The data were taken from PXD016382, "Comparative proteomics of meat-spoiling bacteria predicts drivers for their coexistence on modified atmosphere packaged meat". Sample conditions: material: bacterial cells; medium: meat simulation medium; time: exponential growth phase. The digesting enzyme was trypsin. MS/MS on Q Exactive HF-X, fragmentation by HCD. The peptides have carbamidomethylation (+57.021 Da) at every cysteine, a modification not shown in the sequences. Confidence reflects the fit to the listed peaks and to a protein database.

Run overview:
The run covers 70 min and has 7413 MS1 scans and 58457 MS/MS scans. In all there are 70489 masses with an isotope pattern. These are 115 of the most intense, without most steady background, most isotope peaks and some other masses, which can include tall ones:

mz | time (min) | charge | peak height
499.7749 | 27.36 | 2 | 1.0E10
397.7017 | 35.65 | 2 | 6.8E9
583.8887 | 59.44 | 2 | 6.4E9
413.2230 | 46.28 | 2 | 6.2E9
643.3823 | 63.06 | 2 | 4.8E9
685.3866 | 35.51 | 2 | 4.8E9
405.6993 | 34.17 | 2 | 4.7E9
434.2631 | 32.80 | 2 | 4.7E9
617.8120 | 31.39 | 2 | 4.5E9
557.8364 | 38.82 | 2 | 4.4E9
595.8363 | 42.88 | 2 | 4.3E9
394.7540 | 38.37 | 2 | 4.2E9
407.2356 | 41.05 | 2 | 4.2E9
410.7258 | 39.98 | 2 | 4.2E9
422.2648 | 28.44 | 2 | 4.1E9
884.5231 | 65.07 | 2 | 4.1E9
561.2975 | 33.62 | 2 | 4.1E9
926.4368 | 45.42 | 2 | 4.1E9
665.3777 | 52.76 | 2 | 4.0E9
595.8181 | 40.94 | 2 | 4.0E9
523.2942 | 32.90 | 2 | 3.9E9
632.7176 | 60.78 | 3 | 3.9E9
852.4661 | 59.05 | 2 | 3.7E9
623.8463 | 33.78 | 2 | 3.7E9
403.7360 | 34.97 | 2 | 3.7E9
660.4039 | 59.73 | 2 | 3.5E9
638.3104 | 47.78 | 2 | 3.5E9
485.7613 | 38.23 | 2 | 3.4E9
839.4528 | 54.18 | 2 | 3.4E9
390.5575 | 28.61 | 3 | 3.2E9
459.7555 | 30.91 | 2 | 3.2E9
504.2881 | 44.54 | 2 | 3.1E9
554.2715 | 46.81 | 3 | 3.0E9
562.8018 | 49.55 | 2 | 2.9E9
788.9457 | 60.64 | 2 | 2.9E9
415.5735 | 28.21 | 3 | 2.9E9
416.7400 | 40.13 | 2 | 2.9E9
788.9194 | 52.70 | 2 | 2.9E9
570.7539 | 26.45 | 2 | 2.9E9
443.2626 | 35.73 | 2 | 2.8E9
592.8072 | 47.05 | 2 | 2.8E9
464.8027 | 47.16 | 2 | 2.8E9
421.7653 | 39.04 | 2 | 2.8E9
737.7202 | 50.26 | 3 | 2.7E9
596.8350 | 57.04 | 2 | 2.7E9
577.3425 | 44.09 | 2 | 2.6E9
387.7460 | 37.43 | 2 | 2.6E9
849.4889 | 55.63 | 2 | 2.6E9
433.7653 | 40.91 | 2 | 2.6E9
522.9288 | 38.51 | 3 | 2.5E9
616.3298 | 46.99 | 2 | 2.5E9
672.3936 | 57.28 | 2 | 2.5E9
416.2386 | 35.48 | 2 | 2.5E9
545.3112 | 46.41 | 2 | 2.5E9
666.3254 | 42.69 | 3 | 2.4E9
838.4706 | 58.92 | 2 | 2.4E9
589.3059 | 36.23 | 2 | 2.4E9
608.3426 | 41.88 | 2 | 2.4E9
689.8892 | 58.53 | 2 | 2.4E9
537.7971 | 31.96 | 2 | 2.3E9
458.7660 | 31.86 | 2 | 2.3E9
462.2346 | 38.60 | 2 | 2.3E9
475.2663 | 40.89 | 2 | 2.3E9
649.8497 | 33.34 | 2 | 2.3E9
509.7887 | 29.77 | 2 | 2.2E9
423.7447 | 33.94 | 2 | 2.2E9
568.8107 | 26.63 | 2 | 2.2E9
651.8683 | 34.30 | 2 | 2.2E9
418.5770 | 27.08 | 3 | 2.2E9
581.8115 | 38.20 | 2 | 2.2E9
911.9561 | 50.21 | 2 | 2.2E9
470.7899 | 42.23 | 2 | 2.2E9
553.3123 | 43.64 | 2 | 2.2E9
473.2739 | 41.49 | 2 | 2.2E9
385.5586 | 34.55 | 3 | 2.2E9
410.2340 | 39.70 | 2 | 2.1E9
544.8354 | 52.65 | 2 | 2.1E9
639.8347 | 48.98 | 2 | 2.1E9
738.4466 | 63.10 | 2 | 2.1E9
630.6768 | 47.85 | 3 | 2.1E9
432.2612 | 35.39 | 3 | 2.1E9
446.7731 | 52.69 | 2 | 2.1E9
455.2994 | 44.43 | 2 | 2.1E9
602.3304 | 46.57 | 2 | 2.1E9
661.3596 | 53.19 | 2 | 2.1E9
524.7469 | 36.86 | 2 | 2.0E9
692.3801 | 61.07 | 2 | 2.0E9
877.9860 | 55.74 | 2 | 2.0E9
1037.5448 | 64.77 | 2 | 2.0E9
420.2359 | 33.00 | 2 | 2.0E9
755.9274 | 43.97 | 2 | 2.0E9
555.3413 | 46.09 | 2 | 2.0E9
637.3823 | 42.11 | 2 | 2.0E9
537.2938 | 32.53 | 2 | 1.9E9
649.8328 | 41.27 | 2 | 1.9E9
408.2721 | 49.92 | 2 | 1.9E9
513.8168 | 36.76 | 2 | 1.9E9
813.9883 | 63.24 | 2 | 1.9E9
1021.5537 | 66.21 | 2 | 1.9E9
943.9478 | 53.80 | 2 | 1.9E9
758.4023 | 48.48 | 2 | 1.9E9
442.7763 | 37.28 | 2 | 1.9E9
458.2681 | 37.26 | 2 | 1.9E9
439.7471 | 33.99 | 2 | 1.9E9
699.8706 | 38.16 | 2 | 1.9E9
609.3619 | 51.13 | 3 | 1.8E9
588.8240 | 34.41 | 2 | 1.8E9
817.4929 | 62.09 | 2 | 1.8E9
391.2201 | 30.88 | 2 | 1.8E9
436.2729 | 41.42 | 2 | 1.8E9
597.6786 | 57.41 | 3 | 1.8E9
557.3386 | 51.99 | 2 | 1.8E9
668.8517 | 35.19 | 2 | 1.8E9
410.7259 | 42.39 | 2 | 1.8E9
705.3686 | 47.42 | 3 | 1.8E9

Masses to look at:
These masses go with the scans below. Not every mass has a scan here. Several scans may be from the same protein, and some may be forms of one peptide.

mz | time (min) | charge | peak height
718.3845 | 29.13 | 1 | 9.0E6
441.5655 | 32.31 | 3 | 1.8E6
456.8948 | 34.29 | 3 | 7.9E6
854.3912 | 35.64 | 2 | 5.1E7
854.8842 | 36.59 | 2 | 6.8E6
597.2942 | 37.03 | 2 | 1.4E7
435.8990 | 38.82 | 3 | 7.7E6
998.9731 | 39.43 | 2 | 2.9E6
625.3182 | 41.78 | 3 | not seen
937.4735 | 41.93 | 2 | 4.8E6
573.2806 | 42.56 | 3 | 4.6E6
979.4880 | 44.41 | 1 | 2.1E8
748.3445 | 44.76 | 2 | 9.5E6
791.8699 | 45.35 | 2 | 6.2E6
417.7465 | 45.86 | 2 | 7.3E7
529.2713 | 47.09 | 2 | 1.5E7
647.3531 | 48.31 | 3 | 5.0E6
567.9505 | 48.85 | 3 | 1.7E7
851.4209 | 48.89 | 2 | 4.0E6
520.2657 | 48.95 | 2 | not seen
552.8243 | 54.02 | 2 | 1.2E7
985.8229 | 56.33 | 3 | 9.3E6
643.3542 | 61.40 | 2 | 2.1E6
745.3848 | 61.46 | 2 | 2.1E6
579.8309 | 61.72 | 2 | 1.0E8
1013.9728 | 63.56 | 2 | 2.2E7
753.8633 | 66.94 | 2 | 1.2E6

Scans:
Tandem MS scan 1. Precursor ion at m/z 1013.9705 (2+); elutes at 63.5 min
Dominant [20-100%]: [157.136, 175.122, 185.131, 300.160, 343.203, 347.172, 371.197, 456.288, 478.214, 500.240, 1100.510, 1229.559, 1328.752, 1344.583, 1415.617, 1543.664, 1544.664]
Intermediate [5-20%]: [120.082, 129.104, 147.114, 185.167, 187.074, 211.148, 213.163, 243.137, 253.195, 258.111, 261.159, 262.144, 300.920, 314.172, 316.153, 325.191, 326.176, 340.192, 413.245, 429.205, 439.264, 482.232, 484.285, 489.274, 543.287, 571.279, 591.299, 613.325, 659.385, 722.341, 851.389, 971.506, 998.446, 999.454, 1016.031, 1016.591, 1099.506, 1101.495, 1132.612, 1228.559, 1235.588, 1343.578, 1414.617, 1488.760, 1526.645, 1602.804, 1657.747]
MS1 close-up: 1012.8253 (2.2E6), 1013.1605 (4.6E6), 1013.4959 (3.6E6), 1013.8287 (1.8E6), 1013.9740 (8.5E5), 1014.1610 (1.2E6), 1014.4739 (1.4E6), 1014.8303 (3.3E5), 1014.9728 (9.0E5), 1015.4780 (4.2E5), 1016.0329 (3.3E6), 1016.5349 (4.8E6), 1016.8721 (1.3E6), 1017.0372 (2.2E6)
Marked peaks: y1 +R at 175.12, y3 +GD at 347.17, y4 +M at 478.21, y5 +L at 591.30, y6 +M at 722.34, y7 +E at 851.39, y9 +TF at 1099.51, y10 +E at 1228.56, y11 +D at 1343.58, y12 +A at 1414.62, y13 +E at 1543.66, b2 +LA at 185.13, b3 +D at 300.16, b4 +A at 371.20, b5 +I at 484.29, b6 +E at 613.33, y13-NH3 at 1526.65, a2 at 157.14, a4 at 343.20, a5 at 456.29, AD internal at 187.07, IE internal at 243.14, ADA internal at 258.11, AIE internal at 314.17, DAIE internal at 429.21, F immonium at 120.08
Leading candidate: LADAIEADETFEMLMGDR (prob. 99%)
Source protein: DNA gyrase subunit B (gyrB, A0A1D2L125)

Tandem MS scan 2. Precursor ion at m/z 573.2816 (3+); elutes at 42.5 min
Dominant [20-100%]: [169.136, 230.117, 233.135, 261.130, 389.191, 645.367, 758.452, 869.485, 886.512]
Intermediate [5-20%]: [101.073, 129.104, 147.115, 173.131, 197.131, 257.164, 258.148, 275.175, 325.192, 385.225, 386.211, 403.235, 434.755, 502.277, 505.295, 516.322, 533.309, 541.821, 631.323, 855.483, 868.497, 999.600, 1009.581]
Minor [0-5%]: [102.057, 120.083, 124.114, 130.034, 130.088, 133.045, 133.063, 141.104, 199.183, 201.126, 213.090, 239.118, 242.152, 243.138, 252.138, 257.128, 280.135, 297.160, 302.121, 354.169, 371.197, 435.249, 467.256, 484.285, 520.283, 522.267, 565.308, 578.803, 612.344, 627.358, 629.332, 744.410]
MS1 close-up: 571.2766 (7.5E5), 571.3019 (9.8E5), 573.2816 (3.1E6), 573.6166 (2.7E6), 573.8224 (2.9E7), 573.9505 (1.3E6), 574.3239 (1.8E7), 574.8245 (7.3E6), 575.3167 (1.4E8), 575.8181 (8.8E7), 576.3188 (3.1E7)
Marked peaks: y1 +N at 133.06, y2 +P at 230.12, b2 +TH at 239.12, b7 at 855.48, b10^2+ +PGM(+15.99) at 578.80, b11^2+ +T at 629.33, y2-NH3 at 213.09, E immonium at 102.06, F immonium at 120.08, C(cam) immonium at 133.05
Leading candidate: THFKLEVPGM(+15.99)TACPN (prob. 70%) or THFKLEVP(+15.99)GMTACPN (prob. 15%)
Too few site-determining ions to place the modification firmly.
Source protein: Large ribosomal subunit protein bL32 (rpmF, A0A1D2KPS4), if the peptide is right

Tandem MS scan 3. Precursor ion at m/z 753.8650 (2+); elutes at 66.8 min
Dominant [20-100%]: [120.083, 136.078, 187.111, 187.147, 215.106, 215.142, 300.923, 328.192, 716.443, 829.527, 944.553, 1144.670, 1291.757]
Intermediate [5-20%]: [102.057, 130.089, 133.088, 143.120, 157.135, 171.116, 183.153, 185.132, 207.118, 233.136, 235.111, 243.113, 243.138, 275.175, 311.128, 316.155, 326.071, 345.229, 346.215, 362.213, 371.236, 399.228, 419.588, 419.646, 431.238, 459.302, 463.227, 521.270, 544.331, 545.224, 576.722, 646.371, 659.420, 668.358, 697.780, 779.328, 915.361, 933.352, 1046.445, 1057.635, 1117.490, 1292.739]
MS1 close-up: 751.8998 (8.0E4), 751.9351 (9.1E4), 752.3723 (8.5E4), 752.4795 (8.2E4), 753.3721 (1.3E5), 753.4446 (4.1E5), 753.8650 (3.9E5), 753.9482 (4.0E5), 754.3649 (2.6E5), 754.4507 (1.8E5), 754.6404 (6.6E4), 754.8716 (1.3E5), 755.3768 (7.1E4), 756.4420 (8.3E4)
Marked peaks: no assignments
Leading candidate: no reliable match

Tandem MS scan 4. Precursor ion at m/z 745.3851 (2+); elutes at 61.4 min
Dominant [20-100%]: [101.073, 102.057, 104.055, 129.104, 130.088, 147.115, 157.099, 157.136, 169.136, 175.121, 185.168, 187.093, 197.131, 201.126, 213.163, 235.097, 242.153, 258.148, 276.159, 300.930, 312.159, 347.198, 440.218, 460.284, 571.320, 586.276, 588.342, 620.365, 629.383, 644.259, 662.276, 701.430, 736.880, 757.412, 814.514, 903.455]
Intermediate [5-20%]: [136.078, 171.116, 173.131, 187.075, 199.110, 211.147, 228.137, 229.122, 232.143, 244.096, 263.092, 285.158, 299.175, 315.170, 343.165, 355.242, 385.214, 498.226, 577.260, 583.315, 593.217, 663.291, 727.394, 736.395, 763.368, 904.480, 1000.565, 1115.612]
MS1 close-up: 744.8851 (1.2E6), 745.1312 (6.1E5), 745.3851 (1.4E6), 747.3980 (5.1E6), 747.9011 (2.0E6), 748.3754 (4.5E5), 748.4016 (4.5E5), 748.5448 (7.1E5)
Marked peaks: no assignments
Leading candidate: none found

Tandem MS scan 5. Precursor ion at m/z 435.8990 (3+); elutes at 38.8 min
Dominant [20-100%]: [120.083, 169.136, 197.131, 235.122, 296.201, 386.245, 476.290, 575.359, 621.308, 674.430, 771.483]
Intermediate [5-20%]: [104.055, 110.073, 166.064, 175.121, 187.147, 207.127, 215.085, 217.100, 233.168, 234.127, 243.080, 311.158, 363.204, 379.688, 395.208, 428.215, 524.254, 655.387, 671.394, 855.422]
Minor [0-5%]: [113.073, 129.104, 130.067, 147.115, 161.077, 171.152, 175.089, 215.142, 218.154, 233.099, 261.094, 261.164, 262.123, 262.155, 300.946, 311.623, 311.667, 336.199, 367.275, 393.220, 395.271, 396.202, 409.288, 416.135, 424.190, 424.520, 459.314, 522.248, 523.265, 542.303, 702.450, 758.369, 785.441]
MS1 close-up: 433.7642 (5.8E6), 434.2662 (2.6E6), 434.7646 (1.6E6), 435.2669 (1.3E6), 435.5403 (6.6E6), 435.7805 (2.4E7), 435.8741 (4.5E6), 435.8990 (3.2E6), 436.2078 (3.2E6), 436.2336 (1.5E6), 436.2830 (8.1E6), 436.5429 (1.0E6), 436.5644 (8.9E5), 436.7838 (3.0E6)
Marked peaks: y1 +K at 147.12, y4 +VGR at 459.31, y6 +PD at 671.39, y6^2+ at 336.20, y7 +N at 785.44, y7^2+ at 393.22, y9^2+ +ME at 523.27, b2 +FL at 261.16, y1-H2O at 129.10, a2 at 233.17, M immonium at 104.06, F immonium at 120.08
Leading candidate: FLMENPDVGRK (prob. 90%)
Source protein: DNA gyrase subunit B (gyrB, A0A1D2L125)
Probable co-eluting peptide: VPVVLTSR, 2+, precursor 435.78. Ions: y1 at 175.12, b2 at 197.13, y2 at 262.16, b3 at 296.20, y3 at 363.20, b4 at 395.27, y4 at 476.29, y5 at 575.36, y6 at 674.43, y7 at 771.48

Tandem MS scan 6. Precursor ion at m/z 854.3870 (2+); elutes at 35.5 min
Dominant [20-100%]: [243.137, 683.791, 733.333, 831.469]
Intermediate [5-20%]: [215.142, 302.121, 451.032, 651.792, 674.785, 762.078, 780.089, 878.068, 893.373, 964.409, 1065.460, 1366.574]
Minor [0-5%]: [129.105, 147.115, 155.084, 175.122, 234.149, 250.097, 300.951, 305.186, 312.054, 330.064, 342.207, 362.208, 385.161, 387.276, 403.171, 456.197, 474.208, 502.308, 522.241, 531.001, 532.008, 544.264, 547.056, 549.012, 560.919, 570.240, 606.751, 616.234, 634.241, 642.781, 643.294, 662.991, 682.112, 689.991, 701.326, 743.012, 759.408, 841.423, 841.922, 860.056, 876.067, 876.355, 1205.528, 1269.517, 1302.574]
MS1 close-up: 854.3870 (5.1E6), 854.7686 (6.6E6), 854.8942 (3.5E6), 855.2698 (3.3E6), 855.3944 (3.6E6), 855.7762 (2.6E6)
Marked peaks: y1 +K at 147.12, y2 +S at 234.15, y3 +A at 305.19, y4 +G at 362.21, y5 +C at 522.24, y7 +PN at 733.33, y8 +C at 893.37, y9 +A at 964.41, y10 +T at 1065.46, y11^2+ +M(+15.99) at 606.75, y12 +G at 1269.52, y13 +P at 1366.57, y13^2+ at 683.79, b2 +LE at 243.14, b3 +V at 342.21, y1-H2O at 129.11, y13-CH4SO at 1302.57, y13-CH4SO^2+ at 651.79, y13-H2O^2+ at 674.79, a2 at 215.14, PG internal at 155.08, PGM(+15.99) internal at 302.12, PGM(+15.99)T internal at 403.17, PGM(+15.99)TA internal at 474.21, PGM(+15.99)TAC internal at 634.24
Leading candidate: LEVPGM(+15.99)TACPNCGASK (prob. 90%)
Source protein: Large ribosomal subunit protein bL32 (rpmF, A0A1D2KPS4)

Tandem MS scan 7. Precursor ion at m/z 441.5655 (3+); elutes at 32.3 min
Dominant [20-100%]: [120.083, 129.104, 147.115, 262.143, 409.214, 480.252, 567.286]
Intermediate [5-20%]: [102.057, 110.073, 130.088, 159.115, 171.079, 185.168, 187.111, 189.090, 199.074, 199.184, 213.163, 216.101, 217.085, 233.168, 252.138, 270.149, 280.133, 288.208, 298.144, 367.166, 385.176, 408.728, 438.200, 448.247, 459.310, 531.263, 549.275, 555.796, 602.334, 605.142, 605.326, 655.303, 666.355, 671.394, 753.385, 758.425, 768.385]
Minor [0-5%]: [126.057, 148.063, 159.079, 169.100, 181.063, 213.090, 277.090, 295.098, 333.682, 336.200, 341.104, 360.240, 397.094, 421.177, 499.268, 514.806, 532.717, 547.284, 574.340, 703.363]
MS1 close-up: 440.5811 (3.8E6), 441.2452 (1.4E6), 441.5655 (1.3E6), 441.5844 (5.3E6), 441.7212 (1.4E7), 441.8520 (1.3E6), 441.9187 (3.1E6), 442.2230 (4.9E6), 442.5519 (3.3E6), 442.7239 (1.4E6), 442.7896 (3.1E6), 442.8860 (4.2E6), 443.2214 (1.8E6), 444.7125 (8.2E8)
Marked peaks: y1 +K at 147.12, y3 +GR at 360.24, y4 +V at 459.31, y5 +D at 574.34, y6 +P at 671.39, y6^2+ at 336.20, y9^2+ +M(+15.99)EN at 531.26, y1-H2O at 129.10, y1-NH3 at 130.09, a2 at 233.17, E immonium at 102.06, F immonium at 120.08
Leading candidate: FLM(+15.99)ENPDVGRK at M+1 (prob. 90%)
Source protein: DNA gyrase subunit B (gyrB, A0A1D2L125)

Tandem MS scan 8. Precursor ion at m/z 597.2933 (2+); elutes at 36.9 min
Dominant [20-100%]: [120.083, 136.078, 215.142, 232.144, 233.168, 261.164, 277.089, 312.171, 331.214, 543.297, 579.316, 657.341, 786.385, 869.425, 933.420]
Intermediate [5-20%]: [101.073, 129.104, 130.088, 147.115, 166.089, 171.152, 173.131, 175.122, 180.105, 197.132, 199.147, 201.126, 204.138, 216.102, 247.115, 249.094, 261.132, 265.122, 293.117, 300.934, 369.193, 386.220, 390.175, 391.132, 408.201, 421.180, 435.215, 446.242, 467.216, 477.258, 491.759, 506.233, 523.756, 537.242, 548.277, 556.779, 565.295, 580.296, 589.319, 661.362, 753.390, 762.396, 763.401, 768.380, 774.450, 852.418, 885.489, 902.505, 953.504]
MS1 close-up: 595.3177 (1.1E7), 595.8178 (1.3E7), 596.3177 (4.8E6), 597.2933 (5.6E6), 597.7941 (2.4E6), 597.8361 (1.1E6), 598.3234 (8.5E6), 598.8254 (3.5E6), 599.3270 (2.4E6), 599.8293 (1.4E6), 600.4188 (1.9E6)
Marked peaks: y1 +R at 175.12, y2 +G at 232.14, y3 +V at 331.21, y4 +D at 446.24, y5 +P at 543.30, y6 +N at 657.34, y7 +E at 786.39, y8 +M(+15.99) at 933.42, y8^2+ at 467.22, y9^2+ +L at 523.76, b2 +FL at 261.16, b3 +M(+15.99) at 408.20, b4 +E at 537.24, y7-H2O at 768.38, y8-CH4SO at 869.43, y8-CH4SO^2+ at 435.22, y9-CH4SO^2+ at 491.76, a2 at 233.17, prec-CH4SO^2+ at 565.30, M(+15.99)E-CO internal at 249.09, LM(+15.99) internal at 261.13, M(+15.99)E internal at 277.09, LM(+15.99)E internal at 390.18, M(+15.99)EN internal at 391.13, F immonium at 120.08
Leading candidate: FLM(+15.99)ENPDVGR (prob. 99%)
Source protein: DNA gyrase subunit B (gyrB, A0A1D2L125)

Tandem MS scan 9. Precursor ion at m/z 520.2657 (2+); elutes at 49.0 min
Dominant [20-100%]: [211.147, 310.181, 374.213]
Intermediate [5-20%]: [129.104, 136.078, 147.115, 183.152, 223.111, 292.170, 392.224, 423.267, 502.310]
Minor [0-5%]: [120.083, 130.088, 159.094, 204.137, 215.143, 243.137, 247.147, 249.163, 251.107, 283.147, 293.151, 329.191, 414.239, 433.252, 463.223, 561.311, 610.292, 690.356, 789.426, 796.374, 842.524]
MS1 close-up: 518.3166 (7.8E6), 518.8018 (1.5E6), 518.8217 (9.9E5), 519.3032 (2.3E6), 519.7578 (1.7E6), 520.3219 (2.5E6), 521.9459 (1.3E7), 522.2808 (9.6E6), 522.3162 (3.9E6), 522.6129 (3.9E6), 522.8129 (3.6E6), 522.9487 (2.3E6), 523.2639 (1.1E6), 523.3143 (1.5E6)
Marked peaks: y1 +K at 147.12, y2 +G at 204.14, y4 +LN(-17.03) at 414.24, y5 +F at 561.31, y6 +E at 690.36, y7 +V at 789.43, b2 +SY at 251.11, y1-H2O at 129.10, y1-NH3 at 130.09, a2 at 223.11, F immonium at 120.08, Y immonium at 136.08
Leading candidate: SYVEFLN(-17.03)GK (prob. 40%)
Source protein: DNA gyrase subunit B (gyrB, A0A1D2L125), if the peptide is right

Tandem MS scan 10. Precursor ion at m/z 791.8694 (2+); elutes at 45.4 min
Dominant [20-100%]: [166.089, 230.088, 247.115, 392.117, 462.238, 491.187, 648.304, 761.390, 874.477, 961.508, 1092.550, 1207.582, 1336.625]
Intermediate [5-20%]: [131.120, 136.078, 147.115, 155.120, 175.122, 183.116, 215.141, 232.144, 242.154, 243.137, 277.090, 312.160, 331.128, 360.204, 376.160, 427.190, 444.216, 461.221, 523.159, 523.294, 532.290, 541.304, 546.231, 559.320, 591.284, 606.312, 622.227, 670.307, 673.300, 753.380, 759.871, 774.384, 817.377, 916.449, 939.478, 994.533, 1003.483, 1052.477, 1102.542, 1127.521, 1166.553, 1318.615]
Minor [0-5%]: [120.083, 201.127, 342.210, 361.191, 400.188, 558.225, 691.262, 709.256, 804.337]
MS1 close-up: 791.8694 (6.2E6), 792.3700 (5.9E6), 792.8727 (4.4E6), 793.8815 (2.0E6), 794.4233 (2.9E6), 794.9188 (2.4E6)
Marked peaks: y1 +R at 175.12, y2 +G at 232.14, y3 +E at 361.19, y4 +T at 462.24, y5 +E at 591.28, y6 +G at 648.30, y7 +I at 761.39, y8 +I at 874.48, y9 +S at 961.51, y10 +M at 1092.55, y11 +D at 1207.58, y12 +E at 1336.63, b2 +VM(+15.99) at 247.12, b3 +E at 376.16, b4 +D at 491.19, b5 +M at 622.23, y12-H2O at 1318.62, b2-CH4SO at 183.12, b3-CH4SO at 312.16, b4-CH4SO at 427.19, b7-H2O at 804.34, prec-CH4SO^2+ at 759.87, SI internal at 201.13, M(+15.99)E internal at 277.09, M(+15.99)ED internal at 392.12, M(+15.99)EDM internal at 523.16
Leading candidate: VM(+15.99)EDMSIIGETEGR (prob. 99%)
Source protein: DNA gyrase subunit B (gyrB, A0A1D2L125)
Probable co-eluting peptide: TGTGTYSVFGYQM(+15.99)R, 2+, precursor 792.37. Ions: y5 at 670.31, y6 at 817.38, y7 at 916.45, y8 at 1003.48, y9 at 1166.55

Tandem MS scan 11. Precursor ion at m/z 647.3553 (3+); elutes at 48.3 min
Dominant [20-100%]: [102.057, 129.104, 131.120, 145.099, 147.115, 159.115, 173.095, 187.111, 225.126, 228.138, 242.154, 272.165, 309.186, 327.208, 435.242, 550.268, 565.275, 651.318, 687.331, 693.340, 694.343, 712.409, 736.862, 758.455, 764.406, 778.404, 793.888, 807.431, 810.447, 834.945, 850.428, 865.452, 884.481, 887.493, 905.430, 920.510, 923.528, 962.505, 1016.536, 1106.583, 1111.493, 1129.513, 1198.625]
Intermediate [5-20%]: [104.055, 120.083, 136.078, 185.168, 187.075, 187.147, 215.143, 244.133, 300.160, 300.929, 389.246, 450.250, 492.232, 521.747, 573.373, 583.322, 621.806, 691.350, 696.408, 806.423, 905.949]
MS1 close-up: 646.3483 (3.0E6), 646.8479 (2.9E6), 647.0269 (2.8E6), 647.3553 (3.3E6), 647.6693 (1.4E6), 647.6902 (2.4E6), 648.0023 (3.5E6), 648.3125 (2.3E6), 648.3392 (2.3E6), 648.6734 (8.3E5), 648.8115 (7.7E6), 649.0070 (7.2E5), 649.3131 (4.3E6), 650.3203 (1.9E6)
Marked peaks: y3 +YPR at 435.24, y4 +D at 550.27, y5 +T at 651.32, y6 +I at 764.41, y7 +T at 865.45, y10 +GYI at 1198.63, y14^2+ at 778.40, y15^2+ +L at 834.95, y16^2+ +V at 884.48, b2 +TA at 173.10, b3 +V at 272.17, b10 at 962.51, a2 at 145.10, LGG internal at 228.14, VLGG internal at 327.21, Y immonium at 136.08
Leading candidate: TAVLGGDKGYITITDYPR (prob. 99%)
Source protein: Putative oxidoreductase, NAD-binding domain protein (BTBSAS_40125, A0A2X0S8Z2)

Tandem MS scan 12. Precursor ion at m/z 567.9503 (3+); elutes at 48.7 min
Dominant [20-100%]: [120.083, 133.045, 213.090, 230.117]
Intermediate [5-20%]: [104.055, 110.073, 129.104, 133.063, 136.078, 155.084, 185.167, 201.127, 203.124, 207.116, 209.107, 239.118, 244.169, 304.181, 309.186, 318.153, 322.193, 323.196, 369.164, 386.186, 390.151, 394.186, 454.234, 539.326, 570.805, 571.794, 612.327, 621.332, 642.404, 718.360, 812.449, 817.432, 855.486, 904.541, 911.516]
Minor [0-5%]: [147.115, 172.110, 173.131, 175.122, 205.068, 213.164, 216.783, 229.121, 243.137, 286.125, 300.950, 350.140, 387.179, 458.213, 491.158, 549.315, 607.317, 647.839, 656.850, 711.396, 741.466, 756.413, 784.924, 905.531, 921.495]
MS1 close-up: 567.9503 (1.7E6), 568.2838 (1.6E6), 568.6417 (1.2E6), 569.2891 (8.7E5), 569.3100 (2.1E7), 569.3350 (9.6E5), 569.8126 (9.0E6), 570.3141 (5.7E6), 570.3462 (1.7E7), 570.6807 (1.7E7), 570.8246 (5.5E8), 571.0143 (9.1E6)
Marked peaks: y1 +N at 133.06, y2 +P at 230.12, y3 +C at 390.15, b2 +TH at 239.12, b3 +F at 386.19, b6 +KLE at 756.41, b7 +V at 855.49, b10^2+ +PGM at 570.81, b11^2+ +T at 621.33, b12^2+ +A at 656.85, y2-NH3 at 213.09, b11-H2O^2+ at 612.33, b12-H2O^2+ at 647.84, PG internal at 155.08, EV-CO internal at 201.13, EV internal at 229.12, LE internal at 243.14, PGM internal at 286.13, PGMTA internal at 458.21, M immonium at 104.06, H immonium at 110.07, F immonium at 120.08, C(cam) immonium at 133.05
Leading candidate: THFKLEVPGMTACPN (prob. 99%)
Source protein: Large ribosomal subunit protein bL32 (rpmF, A0A1D2KPS4)

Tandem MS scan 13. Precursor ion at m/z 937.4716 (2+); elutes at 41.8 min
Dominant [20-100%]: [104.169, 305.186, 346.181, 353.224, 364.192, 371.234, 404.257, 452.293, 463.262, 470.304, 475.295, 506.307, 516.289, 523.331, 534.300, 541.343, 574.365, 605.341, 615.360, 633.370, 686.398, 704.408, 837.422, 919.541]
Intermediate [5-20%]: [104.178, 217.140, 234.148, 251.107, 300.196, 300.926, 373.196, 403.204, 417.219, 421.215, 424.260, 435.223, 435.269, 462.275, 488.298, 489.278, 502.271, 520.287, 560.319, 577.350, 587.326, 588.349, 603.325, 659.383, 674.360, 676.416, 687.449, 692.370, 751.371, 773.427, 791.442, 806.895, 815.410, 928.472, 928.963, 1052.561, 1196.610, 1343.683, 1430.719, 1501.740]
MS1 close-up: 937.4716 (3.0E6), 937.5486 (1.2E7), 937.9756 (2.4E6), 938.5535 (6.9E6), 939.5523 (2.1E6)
Marked peaks: y4 at 462.28, y7 +PYD at 837.42, y9 +SK at 1052.56, y11 +GS at 1196.61, y12 +F at 1343.68, y13 +S at 1430.72, y14 +A at 1501.74, y14^2+ at 751.37, y15^2+ +Q at 815.41, b3 +MIQ at 373.20, b15^2+ at 806.90, y3-NH3 at 346.18, a2 at 217.14, prec-H2O^2+ at 928.47, prec-NH3^2+ at 928.96
Leading candidate: MIQASFGSSKPYDVTSR (prob. 90%)
Source protein: Putative oxidoreductase, NAD-binding domain protein (BTBSAS_40125, A0A2X0S8Z2)

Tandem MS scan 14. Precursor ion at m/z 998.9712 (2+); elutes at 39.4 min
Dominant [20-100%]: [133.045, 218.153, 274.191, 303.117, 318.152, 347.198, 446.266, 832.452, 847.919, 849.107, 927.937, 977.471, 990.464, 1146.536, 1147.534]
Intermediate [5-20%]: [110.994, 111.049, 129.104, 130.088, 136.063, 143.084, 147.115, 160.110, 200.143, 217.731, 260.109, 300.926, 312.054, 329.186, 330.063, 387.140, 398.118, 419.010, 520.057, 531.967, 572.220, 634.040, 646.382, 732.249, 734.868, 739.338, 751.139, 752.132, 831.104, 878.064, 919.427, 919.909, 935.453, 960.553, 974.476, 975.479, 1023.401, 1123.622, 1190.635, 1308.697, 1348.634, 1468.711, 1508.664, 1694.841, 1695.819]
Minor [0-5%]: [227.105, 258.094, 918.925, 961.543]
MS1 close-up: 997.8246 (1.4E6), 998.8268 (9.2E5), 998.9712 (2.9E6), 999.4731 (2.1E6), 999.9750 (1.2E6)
Marked peaks: y1 +K at 147.12, y2 +A at 218.15, y3 +E at 347.20, y4 +V at 446.27, y6 +TV at 646.38, y8 +GE at 832.45, y9 +K at 960.55, y10 +Y at 1123.62, y12 +GQ at 1308.70, y13^2+ +C at 734.87, y15 +PE at 1694.84, y15^2+ at 847.92, y16^2+ +C at 927.94, b1 +(+43.01)-V at 143.08, b2 +C at 303.12, y1-H2O at 129.10, y1-NH3 at 130.09, y2-H2O at 200.14, y3-H2O at 329.19, y16-H2O^2+ at 918.93, y16-NH3^2+ at 919.43, prec-NH3^2+ at 990.46, PE internal at 227.11, CP internal at 258.09, CPE internal at 387.14, PECGQ internal at 572.22, C(cam) immonium at 133.05
Leading candidate: (+43.01)-VCPECGQYKGETVVEAK (prob. 90%)
Source protein: Large ribosomal subunit protein bL32 (rpmF, A0A1D2KPS4)

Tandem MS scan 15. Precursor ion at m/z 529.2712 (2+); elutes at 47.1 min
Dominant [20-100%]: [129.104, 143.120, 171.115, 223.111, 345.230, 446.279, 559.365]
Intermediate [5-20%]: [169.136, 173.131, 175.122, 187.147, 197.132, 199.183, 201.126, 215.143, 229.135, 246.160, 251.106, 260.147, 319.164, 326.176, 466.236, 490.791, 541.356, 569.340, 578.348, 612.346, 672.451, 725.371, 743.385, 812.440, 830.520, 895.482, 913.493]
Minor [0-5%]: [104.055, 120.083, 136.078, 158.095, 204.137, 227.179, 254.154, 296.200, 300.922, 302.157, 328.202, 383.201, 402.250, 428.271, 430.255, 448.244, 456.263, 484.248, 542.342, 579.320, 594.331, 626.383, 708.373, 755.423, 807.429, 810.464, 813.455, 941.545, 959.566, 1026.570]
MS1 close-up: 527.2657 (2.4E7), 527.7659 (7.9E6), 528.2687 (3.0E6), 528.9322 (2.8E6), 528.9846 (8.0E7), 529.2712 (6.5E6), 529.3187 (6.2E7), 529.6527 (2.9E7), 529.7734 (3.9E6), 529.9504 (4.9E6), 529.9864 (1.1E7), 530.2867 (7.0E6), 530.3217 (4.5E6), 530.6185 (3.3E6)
Marked peaks: y2 +GK at 204.14, y3 +N(+0.98) at 319.16, y5 +FL at 579.32, y6 +E at 708.37, y7 +V at 807.43, b2 +SY at 251.11, y1-H2O at 129.10, a2 at 223.11, F immonium at 120.08, Y immonium at 136.08
Leading candidate: SYVEFLN(+0.98)GK (prob. 55%)
Source protein: DNA gyrase subunit B (gyrB, A0A1D2L125), if the peptide is right

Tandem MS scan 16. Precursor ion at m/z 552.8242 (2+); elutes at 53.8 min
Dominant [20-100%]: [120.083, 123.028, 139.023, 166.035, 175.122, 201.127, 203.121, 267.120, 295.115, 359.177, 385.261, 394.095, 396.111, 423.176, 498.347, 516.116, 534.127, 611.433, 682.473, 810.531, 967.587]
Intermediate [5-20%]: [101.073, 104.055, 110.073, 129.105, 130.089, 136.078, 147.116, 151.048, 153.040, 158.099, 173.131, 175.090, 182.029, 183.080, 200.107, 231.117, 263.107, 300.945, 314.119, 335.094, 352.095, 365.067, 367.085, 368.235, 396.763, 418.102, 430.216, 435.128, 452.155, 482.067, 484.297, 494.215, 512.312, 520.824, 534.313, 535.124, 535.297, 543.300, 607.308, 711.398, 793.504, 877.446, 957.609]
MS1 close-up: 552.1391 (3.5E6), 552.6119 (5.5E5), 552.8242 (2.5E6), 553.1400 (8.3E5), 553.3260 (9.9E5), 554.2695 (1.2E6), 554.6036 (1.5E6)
Marked peaks: y1 +R at 175.12, y3 +PI at 385.26, y4 +L at 498.35, y5 +I at 611.43, y6 +A at 682.47, y7 +Q at 810.53, y8 +F at 957.61, b2 +M(+15.99)F at 295.12, b3 +Q at 423.18, b4 +A at 494.22, y3-NH3 at 368.24, y7-NH3 at 793.50, b2-CH4SO at 231.12, b3-CH4SO at 359.18, b4-CH4SO at 430.22, b5-CH4SO at 543.30, a2 at 267.12, prec-CH4SO^2+ at 520.82, QA internal at 200.11, Q immonium at 101.07, M immonium at 104.06, F immonium at 120.08
Leading candidate: M(+15.99)FQAILPIR (prob. 99%)
Source protein: DNA gyrase subunit B (gyrB, A0A1D2L125)

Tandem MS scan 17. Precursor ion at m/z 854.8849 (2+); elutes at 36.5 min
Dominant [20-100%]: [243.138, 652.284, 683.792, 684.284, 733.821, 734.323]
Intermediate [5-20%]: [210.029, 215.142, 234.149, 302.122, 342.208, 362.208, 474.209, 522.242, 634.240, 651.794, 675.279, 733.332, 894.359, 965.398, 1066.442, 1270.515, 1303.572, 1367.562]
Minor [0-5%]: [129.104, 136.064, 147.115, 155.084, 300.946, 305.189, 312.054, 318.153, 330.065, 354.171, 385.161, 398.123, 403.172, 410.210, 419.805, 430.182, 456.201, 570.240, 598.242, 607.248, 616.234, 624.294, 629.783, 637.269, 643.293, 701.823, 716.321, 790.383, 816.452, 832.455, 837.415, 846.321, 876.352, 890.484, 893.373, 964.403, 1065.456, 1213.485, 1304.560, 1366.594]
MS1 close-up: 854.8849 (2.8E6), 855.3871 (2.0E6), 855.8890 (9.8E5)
Compared with scan 6, the neutral mass is about 1.00 Da heavier. Shared peaks include scan 6's b2, b3, y1, y2, y3, y4 and y5. Shifted by that mass, divided by the ion's charge: that scan's y7 to 734.32, y8 to 894.36, y9 to 965.40, y10 to 1066.44, y11^2+ to 607.25.
Marked peaks: y1 +K at 147.12, y2 +S at 234.15, y3 +A at 305.19, y4 +G at 362.21, y5 +C at 522.24, y6 +N(+0.98) at 637.27, y7 +P at 734.32, y8 +C at 894.36, y9 +A at 965.40, y10 +T at 1066.44, y11 +M(+15.99) at 1213.49, y11^2+ at 607.25, y12 +G at 1270.52, y13 +P at 1367.56, y13^2+ at 684.28, y14^2+ +V at 733.82, b2 +LE at 243.14, b3 +V at 342.21, y1-H2O at 129.10, y7-H2O at 716.32, y8-H2O at 876.35, y11-H2O^2+ at 598.24, y13-CH4SO^2+ at 652.28, y13-H2O^2+ at 675.28, y14-CH4SO^2+ at 701.82, a2 at 215.14, PG internal at 155.08, PGM(+15.99) internal at 302.12, PGM(+15.99)T internal at 403.17, TACP internal at 430.18, PGM(+15.99)TA internal at 474.21, PGM(+15.99)TAC internal at 634.24
Leading candidate: LEVPGM(+15.99)TACPN(+0.98)CGASK (prob. 99%)
Source protein: Large ribosomal subunit protein bL32 (rpmF, A0A1D2KPS4)

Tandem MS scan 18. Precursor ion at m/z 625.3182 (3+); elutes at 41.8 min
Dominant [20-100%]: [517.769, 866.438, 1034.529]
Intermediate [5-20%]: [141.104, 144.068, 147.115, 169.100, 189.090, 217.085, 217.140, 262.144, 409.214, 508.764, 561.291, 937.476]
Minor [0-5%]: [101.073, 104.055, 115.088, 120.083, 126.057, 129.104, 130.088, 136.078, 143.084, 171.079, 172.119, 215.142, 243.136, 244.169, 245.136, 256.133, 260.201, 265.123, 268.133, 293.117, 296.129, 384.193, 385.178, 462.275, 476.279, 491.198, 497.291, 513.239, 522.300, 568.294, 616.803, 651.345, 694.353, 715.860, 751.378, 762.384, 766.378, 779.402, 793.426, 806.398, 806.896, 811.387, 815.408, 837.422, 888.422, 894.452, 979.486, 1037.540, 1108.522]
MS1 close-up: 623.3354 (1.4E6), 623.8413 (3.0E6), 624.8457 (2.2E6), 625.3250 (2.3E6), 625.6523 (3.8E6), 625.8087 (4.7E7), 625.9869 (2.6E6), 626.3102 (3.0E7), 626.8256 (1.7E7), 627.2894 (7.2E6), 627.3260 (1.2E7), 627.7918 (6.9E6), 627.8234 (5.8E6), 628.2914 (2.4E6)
The same neutral mass as scan 13, in a different charge state and at about the same time. The peaks in common include that scan's b15^2+, y4, y7, y14^2+ and y15^2+.
Marked peaks: y4 at 462.28, y7 +PYD at 837.42, y13^2+ at 715.86, y14^2+ +A at 751.38, y15^2+ +Q at 815.41, b2 +MI at 245.14, b15^2+ at 806.90, y10-H2O^2+ at 561.29, y15-H2O^2+ at 806.40, a2 at 217.14, TS-H2O internal at 171.08, TS internal at 189.09, Q immonium at 101.07, M immonium at 104.06, F immonium at 120.08, Y immonium at 136.08
Leading candidate: MIQASFGSSKPYDVTSR (prob. 90%)
Source protein: Putative oxidoreductase, NAD-binding domain protein (BTBSAS_40125, A0A2X0S8Z2)
Probable co-eluting peptide: DTPASQELFDK, 2+, precursor 625.81. Ions: y1 at 147.12, b2 at 217.09, y2 at 262.14, b4 at 385.18, y3 at 409.21, y4 at 522.30, y5 at 651.35, y6 at 779.40, y7 at 866.44, y8 at 937.48, y9 at 1034.53

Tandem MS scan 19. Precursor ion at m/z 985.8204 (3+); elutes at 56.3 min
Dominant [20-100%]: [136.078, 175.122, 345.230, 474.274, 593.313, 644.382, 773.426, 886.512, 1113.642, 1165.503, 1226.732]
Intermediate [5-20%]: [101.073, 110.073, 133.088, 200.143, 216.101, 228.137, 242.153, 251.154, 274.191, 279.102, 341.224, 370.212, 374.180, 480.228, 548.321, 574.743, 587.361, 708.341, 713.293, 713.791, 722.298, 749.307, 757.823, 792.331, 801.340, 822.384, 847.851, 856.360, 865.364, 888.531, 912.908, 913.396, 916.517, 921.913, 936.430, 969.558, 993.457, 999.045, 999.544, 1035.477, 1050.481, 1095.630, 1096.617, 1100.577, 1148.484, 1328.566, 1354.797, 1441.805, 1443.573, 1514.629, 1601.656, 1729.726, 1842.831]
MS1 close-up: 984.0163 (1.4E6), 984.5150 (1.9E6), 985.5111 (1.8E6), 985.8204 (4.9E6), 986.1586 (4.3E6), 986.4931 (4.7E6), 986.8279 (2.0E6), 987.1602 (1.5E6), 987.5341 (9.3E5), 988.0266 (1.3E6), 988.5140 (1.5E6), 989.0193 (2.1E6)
Marked peaks: y1 +R at 175.12, y2 +V at 274.19, y3 +A at 345.23, y4 +E at 474.27, y5 +L at 587.36, y6 +G at 644.38, y7 +E at 773.43, y8 +L at 886.51, y10 +QV at 1113.64, y11 +I at 1226.73, y12 +Q at 1354.80, b2 +HL at 251.15, b4 +ND at 480.23, b5 +I at 593.31, b6 +D at 708.34, b7 +N at 822.38, b8 +N at 936.43, b9 +G at 993.46, b10 +G at 1050.48, b11 +D at 1165.50, b12 +Y at 1328.57, b13^2+ +D at 722.30, b14 +A at 1514.63, b14^2+ at 757.82, b15 +S at 1601.66, b15^2+ at 801.34, b16 +Q at 1729.73, b16^2+ at 865.36, b17 +I at 1842.83, b17^2+ at 921.91, b19^2+ +QV at 1035.48, y10-H2O at 1095.63, y10-NH3 at 1096.62, y10-H2O^2+ at 548.32, b11-NH3 at 1148.48, b11-NH3^2+ at 574.74, b13-H2O^2+ at 713.29, b13-NH3^2+ at 713.79, b14-NH3^2+ at 749.31, b15-H2O^2+ at 792.33, b16-H2O^2+ at 856.36, b17-H2O^2+ at 912.91, b17-NH3^2+ at 913.40, LN-CO internal at 200.14, SQ internal at 216.10, LN internal at 228.14, QI internal at 242.15, DY internal at 279.10, IQV internal at 341.22, QIQ internal at 370.21, Q immonium at 101.07, H immonium at 110.07, Y immonium at 136.08
Leading candidate: HLNDIDNNGGDYDASQIQVLEGLEAVR (prob. 99%)
Source protein: DNA gyrase subunit B (gyrB, A0A1D2L125)

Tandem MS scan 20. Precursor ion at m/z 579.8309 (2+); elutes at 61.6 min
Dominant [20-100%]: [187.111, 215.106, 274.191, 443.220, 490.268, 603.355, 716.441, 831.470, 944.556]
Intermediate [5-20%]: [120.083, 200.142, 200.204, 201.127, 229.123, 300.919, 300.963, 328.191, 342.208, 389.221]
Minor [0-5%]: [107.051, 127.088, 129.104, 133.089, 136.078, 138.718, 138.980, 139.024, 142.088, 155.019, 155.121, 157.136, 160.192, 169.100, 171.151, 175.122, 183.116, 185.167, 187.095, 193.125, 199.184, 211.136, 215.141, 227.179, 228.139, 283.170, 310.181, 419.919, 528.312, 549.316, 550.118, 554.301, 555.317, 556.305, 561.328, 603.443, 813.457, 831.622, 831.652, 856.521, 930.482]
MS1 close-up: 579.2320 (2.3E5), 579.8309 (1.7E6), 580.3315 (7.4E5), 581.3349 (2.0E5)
Marked peaks: y1 +R at 175.12, y2 +V at 274.19, y3 +D at 389.22, y4 +T at 490.27, y5 +L at 603.36, y6 +I at 716.44, y7 +D at 831.47, y8 +L at 944.56, b2 +DV at 215.11, b3 +L at 328.19, b4 +D at 443.22, b5 +I at 556.31, y7-H2O at 813.46, b3-H2O at 310.18, a2 at 187.11, a5 at 528.31, IL-CO internal at 199.18, LD-CO internal at 201.13, LT internal at 215.14, IL internal at 227.18, LD internal at 229.12, LDI internal at 342.21
Leading candidate: DVLDILTDVR (prob. 99%)
Source protein: Putative oxidoreductase, NAD-binding domain protein (BTBSAS_40125, A0A2X0S8Z2)

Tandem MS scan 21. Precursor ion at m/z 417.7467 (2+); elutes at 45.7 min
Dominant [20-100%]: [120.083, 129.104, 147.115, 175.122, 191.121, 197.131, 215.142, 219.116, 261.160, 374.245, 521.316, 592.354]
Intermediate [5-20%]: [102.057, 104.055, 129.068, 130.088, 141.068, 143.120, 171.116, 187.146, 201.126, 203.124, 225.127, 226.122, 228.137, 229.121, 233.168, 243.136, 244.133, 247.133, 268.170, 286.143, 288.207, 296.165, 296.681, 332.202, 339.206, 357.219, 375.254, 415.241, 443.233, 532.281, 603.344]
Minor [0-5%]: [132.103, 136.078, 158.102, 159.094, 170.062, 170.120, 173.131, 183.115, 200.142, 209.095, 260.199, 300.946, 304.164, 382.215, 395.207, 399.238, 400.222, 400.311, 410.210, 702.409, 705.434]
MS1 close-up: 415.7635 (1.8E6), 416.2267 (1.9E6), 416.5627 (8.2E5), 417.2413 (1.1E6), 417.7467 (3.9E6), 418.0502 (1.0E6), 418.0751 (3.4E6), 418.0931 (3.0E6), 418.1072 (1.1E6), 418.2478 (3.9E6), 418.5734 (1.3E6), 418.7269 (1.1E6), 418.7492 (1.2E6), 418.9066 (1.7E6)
Marked peaks: y1 +K at 147.12, y2 +N at 261.16, y3 +L at 374.25, y4 +F at 521.32, y5 +A at 592.35, y5^2+ at 296.68, y6 +L at 705.43, b2 +EL at 243.14, y1-H2O at 129.10, y1-NH3 at 130.09, y2-NH3 at 244.13, y3-NH3 at 357.22, b2-H2O at 225.13, b3-H2O at 296.17, b4-H2O at 443.23, a1 at 102.06, a2 at 215.14, AF-CO internal at 191.12, LN-CO internal at 200.14, AF internal at 219.12, LN internal at 228.14, LAF internal at 332.20, F immonium at 120.08
Leading candidate: ELAFLNK (prob. 99%)
Source protein: DNA gyrase subunit B (gyrB, A0A1D2L125)

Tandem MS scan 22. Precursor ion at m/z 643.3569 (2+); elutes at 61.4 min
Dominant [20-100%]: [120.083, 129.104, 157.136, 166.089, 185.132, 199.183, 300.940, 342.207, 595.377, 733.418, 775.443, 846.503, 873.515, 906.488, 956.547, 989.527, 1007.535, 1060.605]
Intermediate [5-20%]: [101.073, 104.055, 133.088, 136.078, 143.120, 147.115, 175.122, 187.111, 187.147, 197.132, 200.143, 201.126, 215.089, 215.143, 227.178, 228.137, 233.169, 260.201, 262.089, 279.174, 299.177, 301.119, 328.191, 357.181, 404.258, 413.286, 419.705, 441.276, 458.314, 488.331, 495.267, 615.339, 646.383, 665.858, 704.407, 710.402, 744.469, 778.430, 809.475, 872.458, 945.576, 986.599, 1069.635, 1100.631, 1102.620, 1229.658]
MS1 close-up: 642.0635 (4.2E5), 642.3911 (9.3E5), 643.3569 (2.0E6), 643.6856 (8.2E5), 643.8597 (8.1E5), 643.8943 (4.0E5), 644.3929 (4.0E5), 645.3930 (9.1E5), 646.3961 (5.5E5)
Marked peaks: y1 +F at 166.09, y2 +I at 279.17, b4 at 488.33, b6 +SE at 704.41, b7 +A at 775.44, b8 +M at 906.49, b9 +T at 1007.54, b9-H2O at 989.53, b9-H2O^2+ at 495.27, b10-H2O at 1102.62, M immonium at 104.06, F immonium at 120.08
Leading candidate: KLFVSEAMTIF (prob. 99%)
Source protein: Putative oxidoreductase, NAD-binding domain protein (BTBSAS_40125, A0A2X0S8Z2)

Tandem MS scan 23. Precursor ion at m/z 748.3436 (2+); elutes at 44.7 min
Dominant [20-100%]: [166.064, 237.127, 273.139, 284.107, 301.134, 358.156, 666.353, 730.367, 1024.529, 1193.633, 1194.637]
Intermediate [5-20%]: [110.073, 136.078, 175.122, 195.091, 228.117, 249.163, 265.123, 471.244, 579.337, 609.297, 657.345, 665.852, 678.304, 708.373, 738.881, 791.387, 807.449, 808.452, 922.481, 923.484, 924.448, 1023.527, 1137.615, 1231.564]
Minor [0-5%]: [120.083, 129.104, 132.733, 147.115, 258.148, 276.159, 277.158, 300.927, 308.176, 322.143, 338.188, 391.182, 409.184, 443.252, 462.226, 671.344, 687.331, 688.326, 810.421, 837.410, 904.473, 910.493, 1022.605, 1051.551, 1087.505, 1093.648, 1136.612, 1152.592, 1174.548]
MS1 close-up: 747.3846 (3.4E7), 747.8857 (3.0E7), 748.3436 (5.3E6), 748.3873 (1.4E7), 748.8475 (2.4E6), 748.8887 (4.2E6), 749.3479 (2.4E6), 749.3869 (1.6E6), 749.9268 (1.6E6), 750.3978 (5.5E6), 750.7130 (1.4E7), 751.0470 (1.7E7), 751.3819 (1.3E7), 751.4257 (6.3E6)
Marked peaks: y1 +K at 147.12, y2 +E at 276.16, y3 +D at 391.18, y4 +A at 462.23, y5 +F at 609.30, y6 +V at 708.37, y7 +E at 837.41, y8 +S at 924.45, y9 +Y at 1087.51, y10 +S at 1174.55, y11 +G at 1231.56, b2 +TY at 265.12, b3 +G at 322.14, b4 +S at 409.18, y1-H2O at 129.10, y2-H2O at 258.15, a2 at 237.13, F immonium at 120.08, Y immonium at 136.08
Leading candidate: TYGSYSEVFADEK (prob. 99%)
Source protein: Putative oxidoreductase, NAD-binding domain protein (BTBSAS_40125, A0A2X0S8Z2)

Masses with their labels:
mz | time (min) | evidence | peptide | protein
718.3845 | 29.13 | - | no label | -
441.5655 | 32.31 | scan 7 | FLM(+15.99)ENPDVGRK at M+1 | gyrB
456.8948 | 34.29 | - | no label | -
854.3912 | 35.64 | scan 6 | LEVPGM(+15.99)TACPNCGASK | rpmF
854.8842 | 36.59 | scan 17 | LEVPGM(+15.99)TACPN(+0.98)CGASK | rpmF
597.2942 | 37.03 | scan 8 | FLM(+15.99)ENPDVGR | gyrB
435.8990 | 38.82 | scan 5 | FLMENPDVGRK | gyrB
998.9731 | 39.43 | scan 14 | (+43.01)-VCPECGQYKGETVVEAK | rpmF
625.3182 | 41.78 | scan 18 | MIQASFGSSKPYDVTSR | Putative oxidoreductase, NAD-binding domain protein (A0A2X0S8Z2)
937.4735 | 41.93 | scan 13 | MIQASFGSSKPYDVTSR | Putative oxidoreductase, NAD-binding domain protein (A0A2X0S8Z2)
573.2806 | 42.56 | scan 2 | THFKLEVPGM(+15.99)TACPN (uncertain) | rpmF, if the peptide is right
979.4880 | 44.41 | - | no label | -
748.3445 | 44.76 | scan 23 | TYGSYSEVFADEK | Putative oxidoreductase, NAD-binding domain protein (A0A2X0S8Z2)
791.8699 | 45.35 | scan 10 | VM(+15.99)EDMSIIGETEGR | gyrB
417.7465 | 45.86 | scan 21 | ELAFLNK | gyrB
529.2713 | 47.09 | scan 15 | SYVEFLN(+0.98)GK (uncertain) | gyrB, if the peptide is right
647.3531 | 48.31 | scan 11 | TAVLGGDKGYITITDYPR | Putative oxidoreductase, NAD-binding domain protein (A0A2X0S8Z2)
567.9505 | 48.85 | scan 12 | THFKLEVPGMTACPN | rpmF
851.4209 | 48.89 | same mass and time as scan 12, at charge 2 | THFKLEVPGMTACPN | rpmF
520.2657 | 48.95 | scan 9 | SYVEFLN(-17.03)GK (only a guess) | gyrB, if the peptide is right
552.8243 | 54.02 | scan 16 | M(+15.99)FQAILPIR | gyrB
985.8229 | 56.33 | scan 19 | HLNDIDNNGGDYDASQIQVLEGLEAVR | gyrB
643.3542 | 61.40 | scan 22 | KLFVSEAMTIF | Putative oxidoreductase, NAD-binding domain protein (A0A2X0S8Z2)
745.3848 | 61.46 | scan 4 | no label | -
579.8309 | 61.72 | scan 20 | DVLDILTDVR | Putative oxidoreductase, NAD-binding domain protein (A0A2X0S8Z2)
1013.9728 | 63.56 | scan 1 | LADAIEADETFEMLMGDR | gyrB
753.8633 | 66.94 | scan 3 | no label | -

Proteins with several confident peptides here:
- Scans 1, 5, 7, 8, 10, 16, 19 and 21: 7 peptides of DNA gyrase subunit B (gyrB, A0A1D2L125). These scans cover residues 5-31, 160-173, 203-209, 372-382, 451-459 and 609-626 of its 646 residues. Scans 9 and 15 may belong here too.
- Scans 6, 12, 14 and 17: 3 peptides of Large ribosomal subunit protein bL32 (rpmF, A0A1D2KPS4). These scans cover residues 18-37 and 42-58 of its 59 residues. Scan 2 may belong here too.
- Scans 11, 13, 18, 20, 22 and 23: 5 peptides of Putative oxidoreductase, NAD-binding domain protein (BTBSAS_40125, A0A2X0S8Z2). These scans cover residues 60-72, 123-133, 155-171, 244-261 and 310-319 of its 331 residues.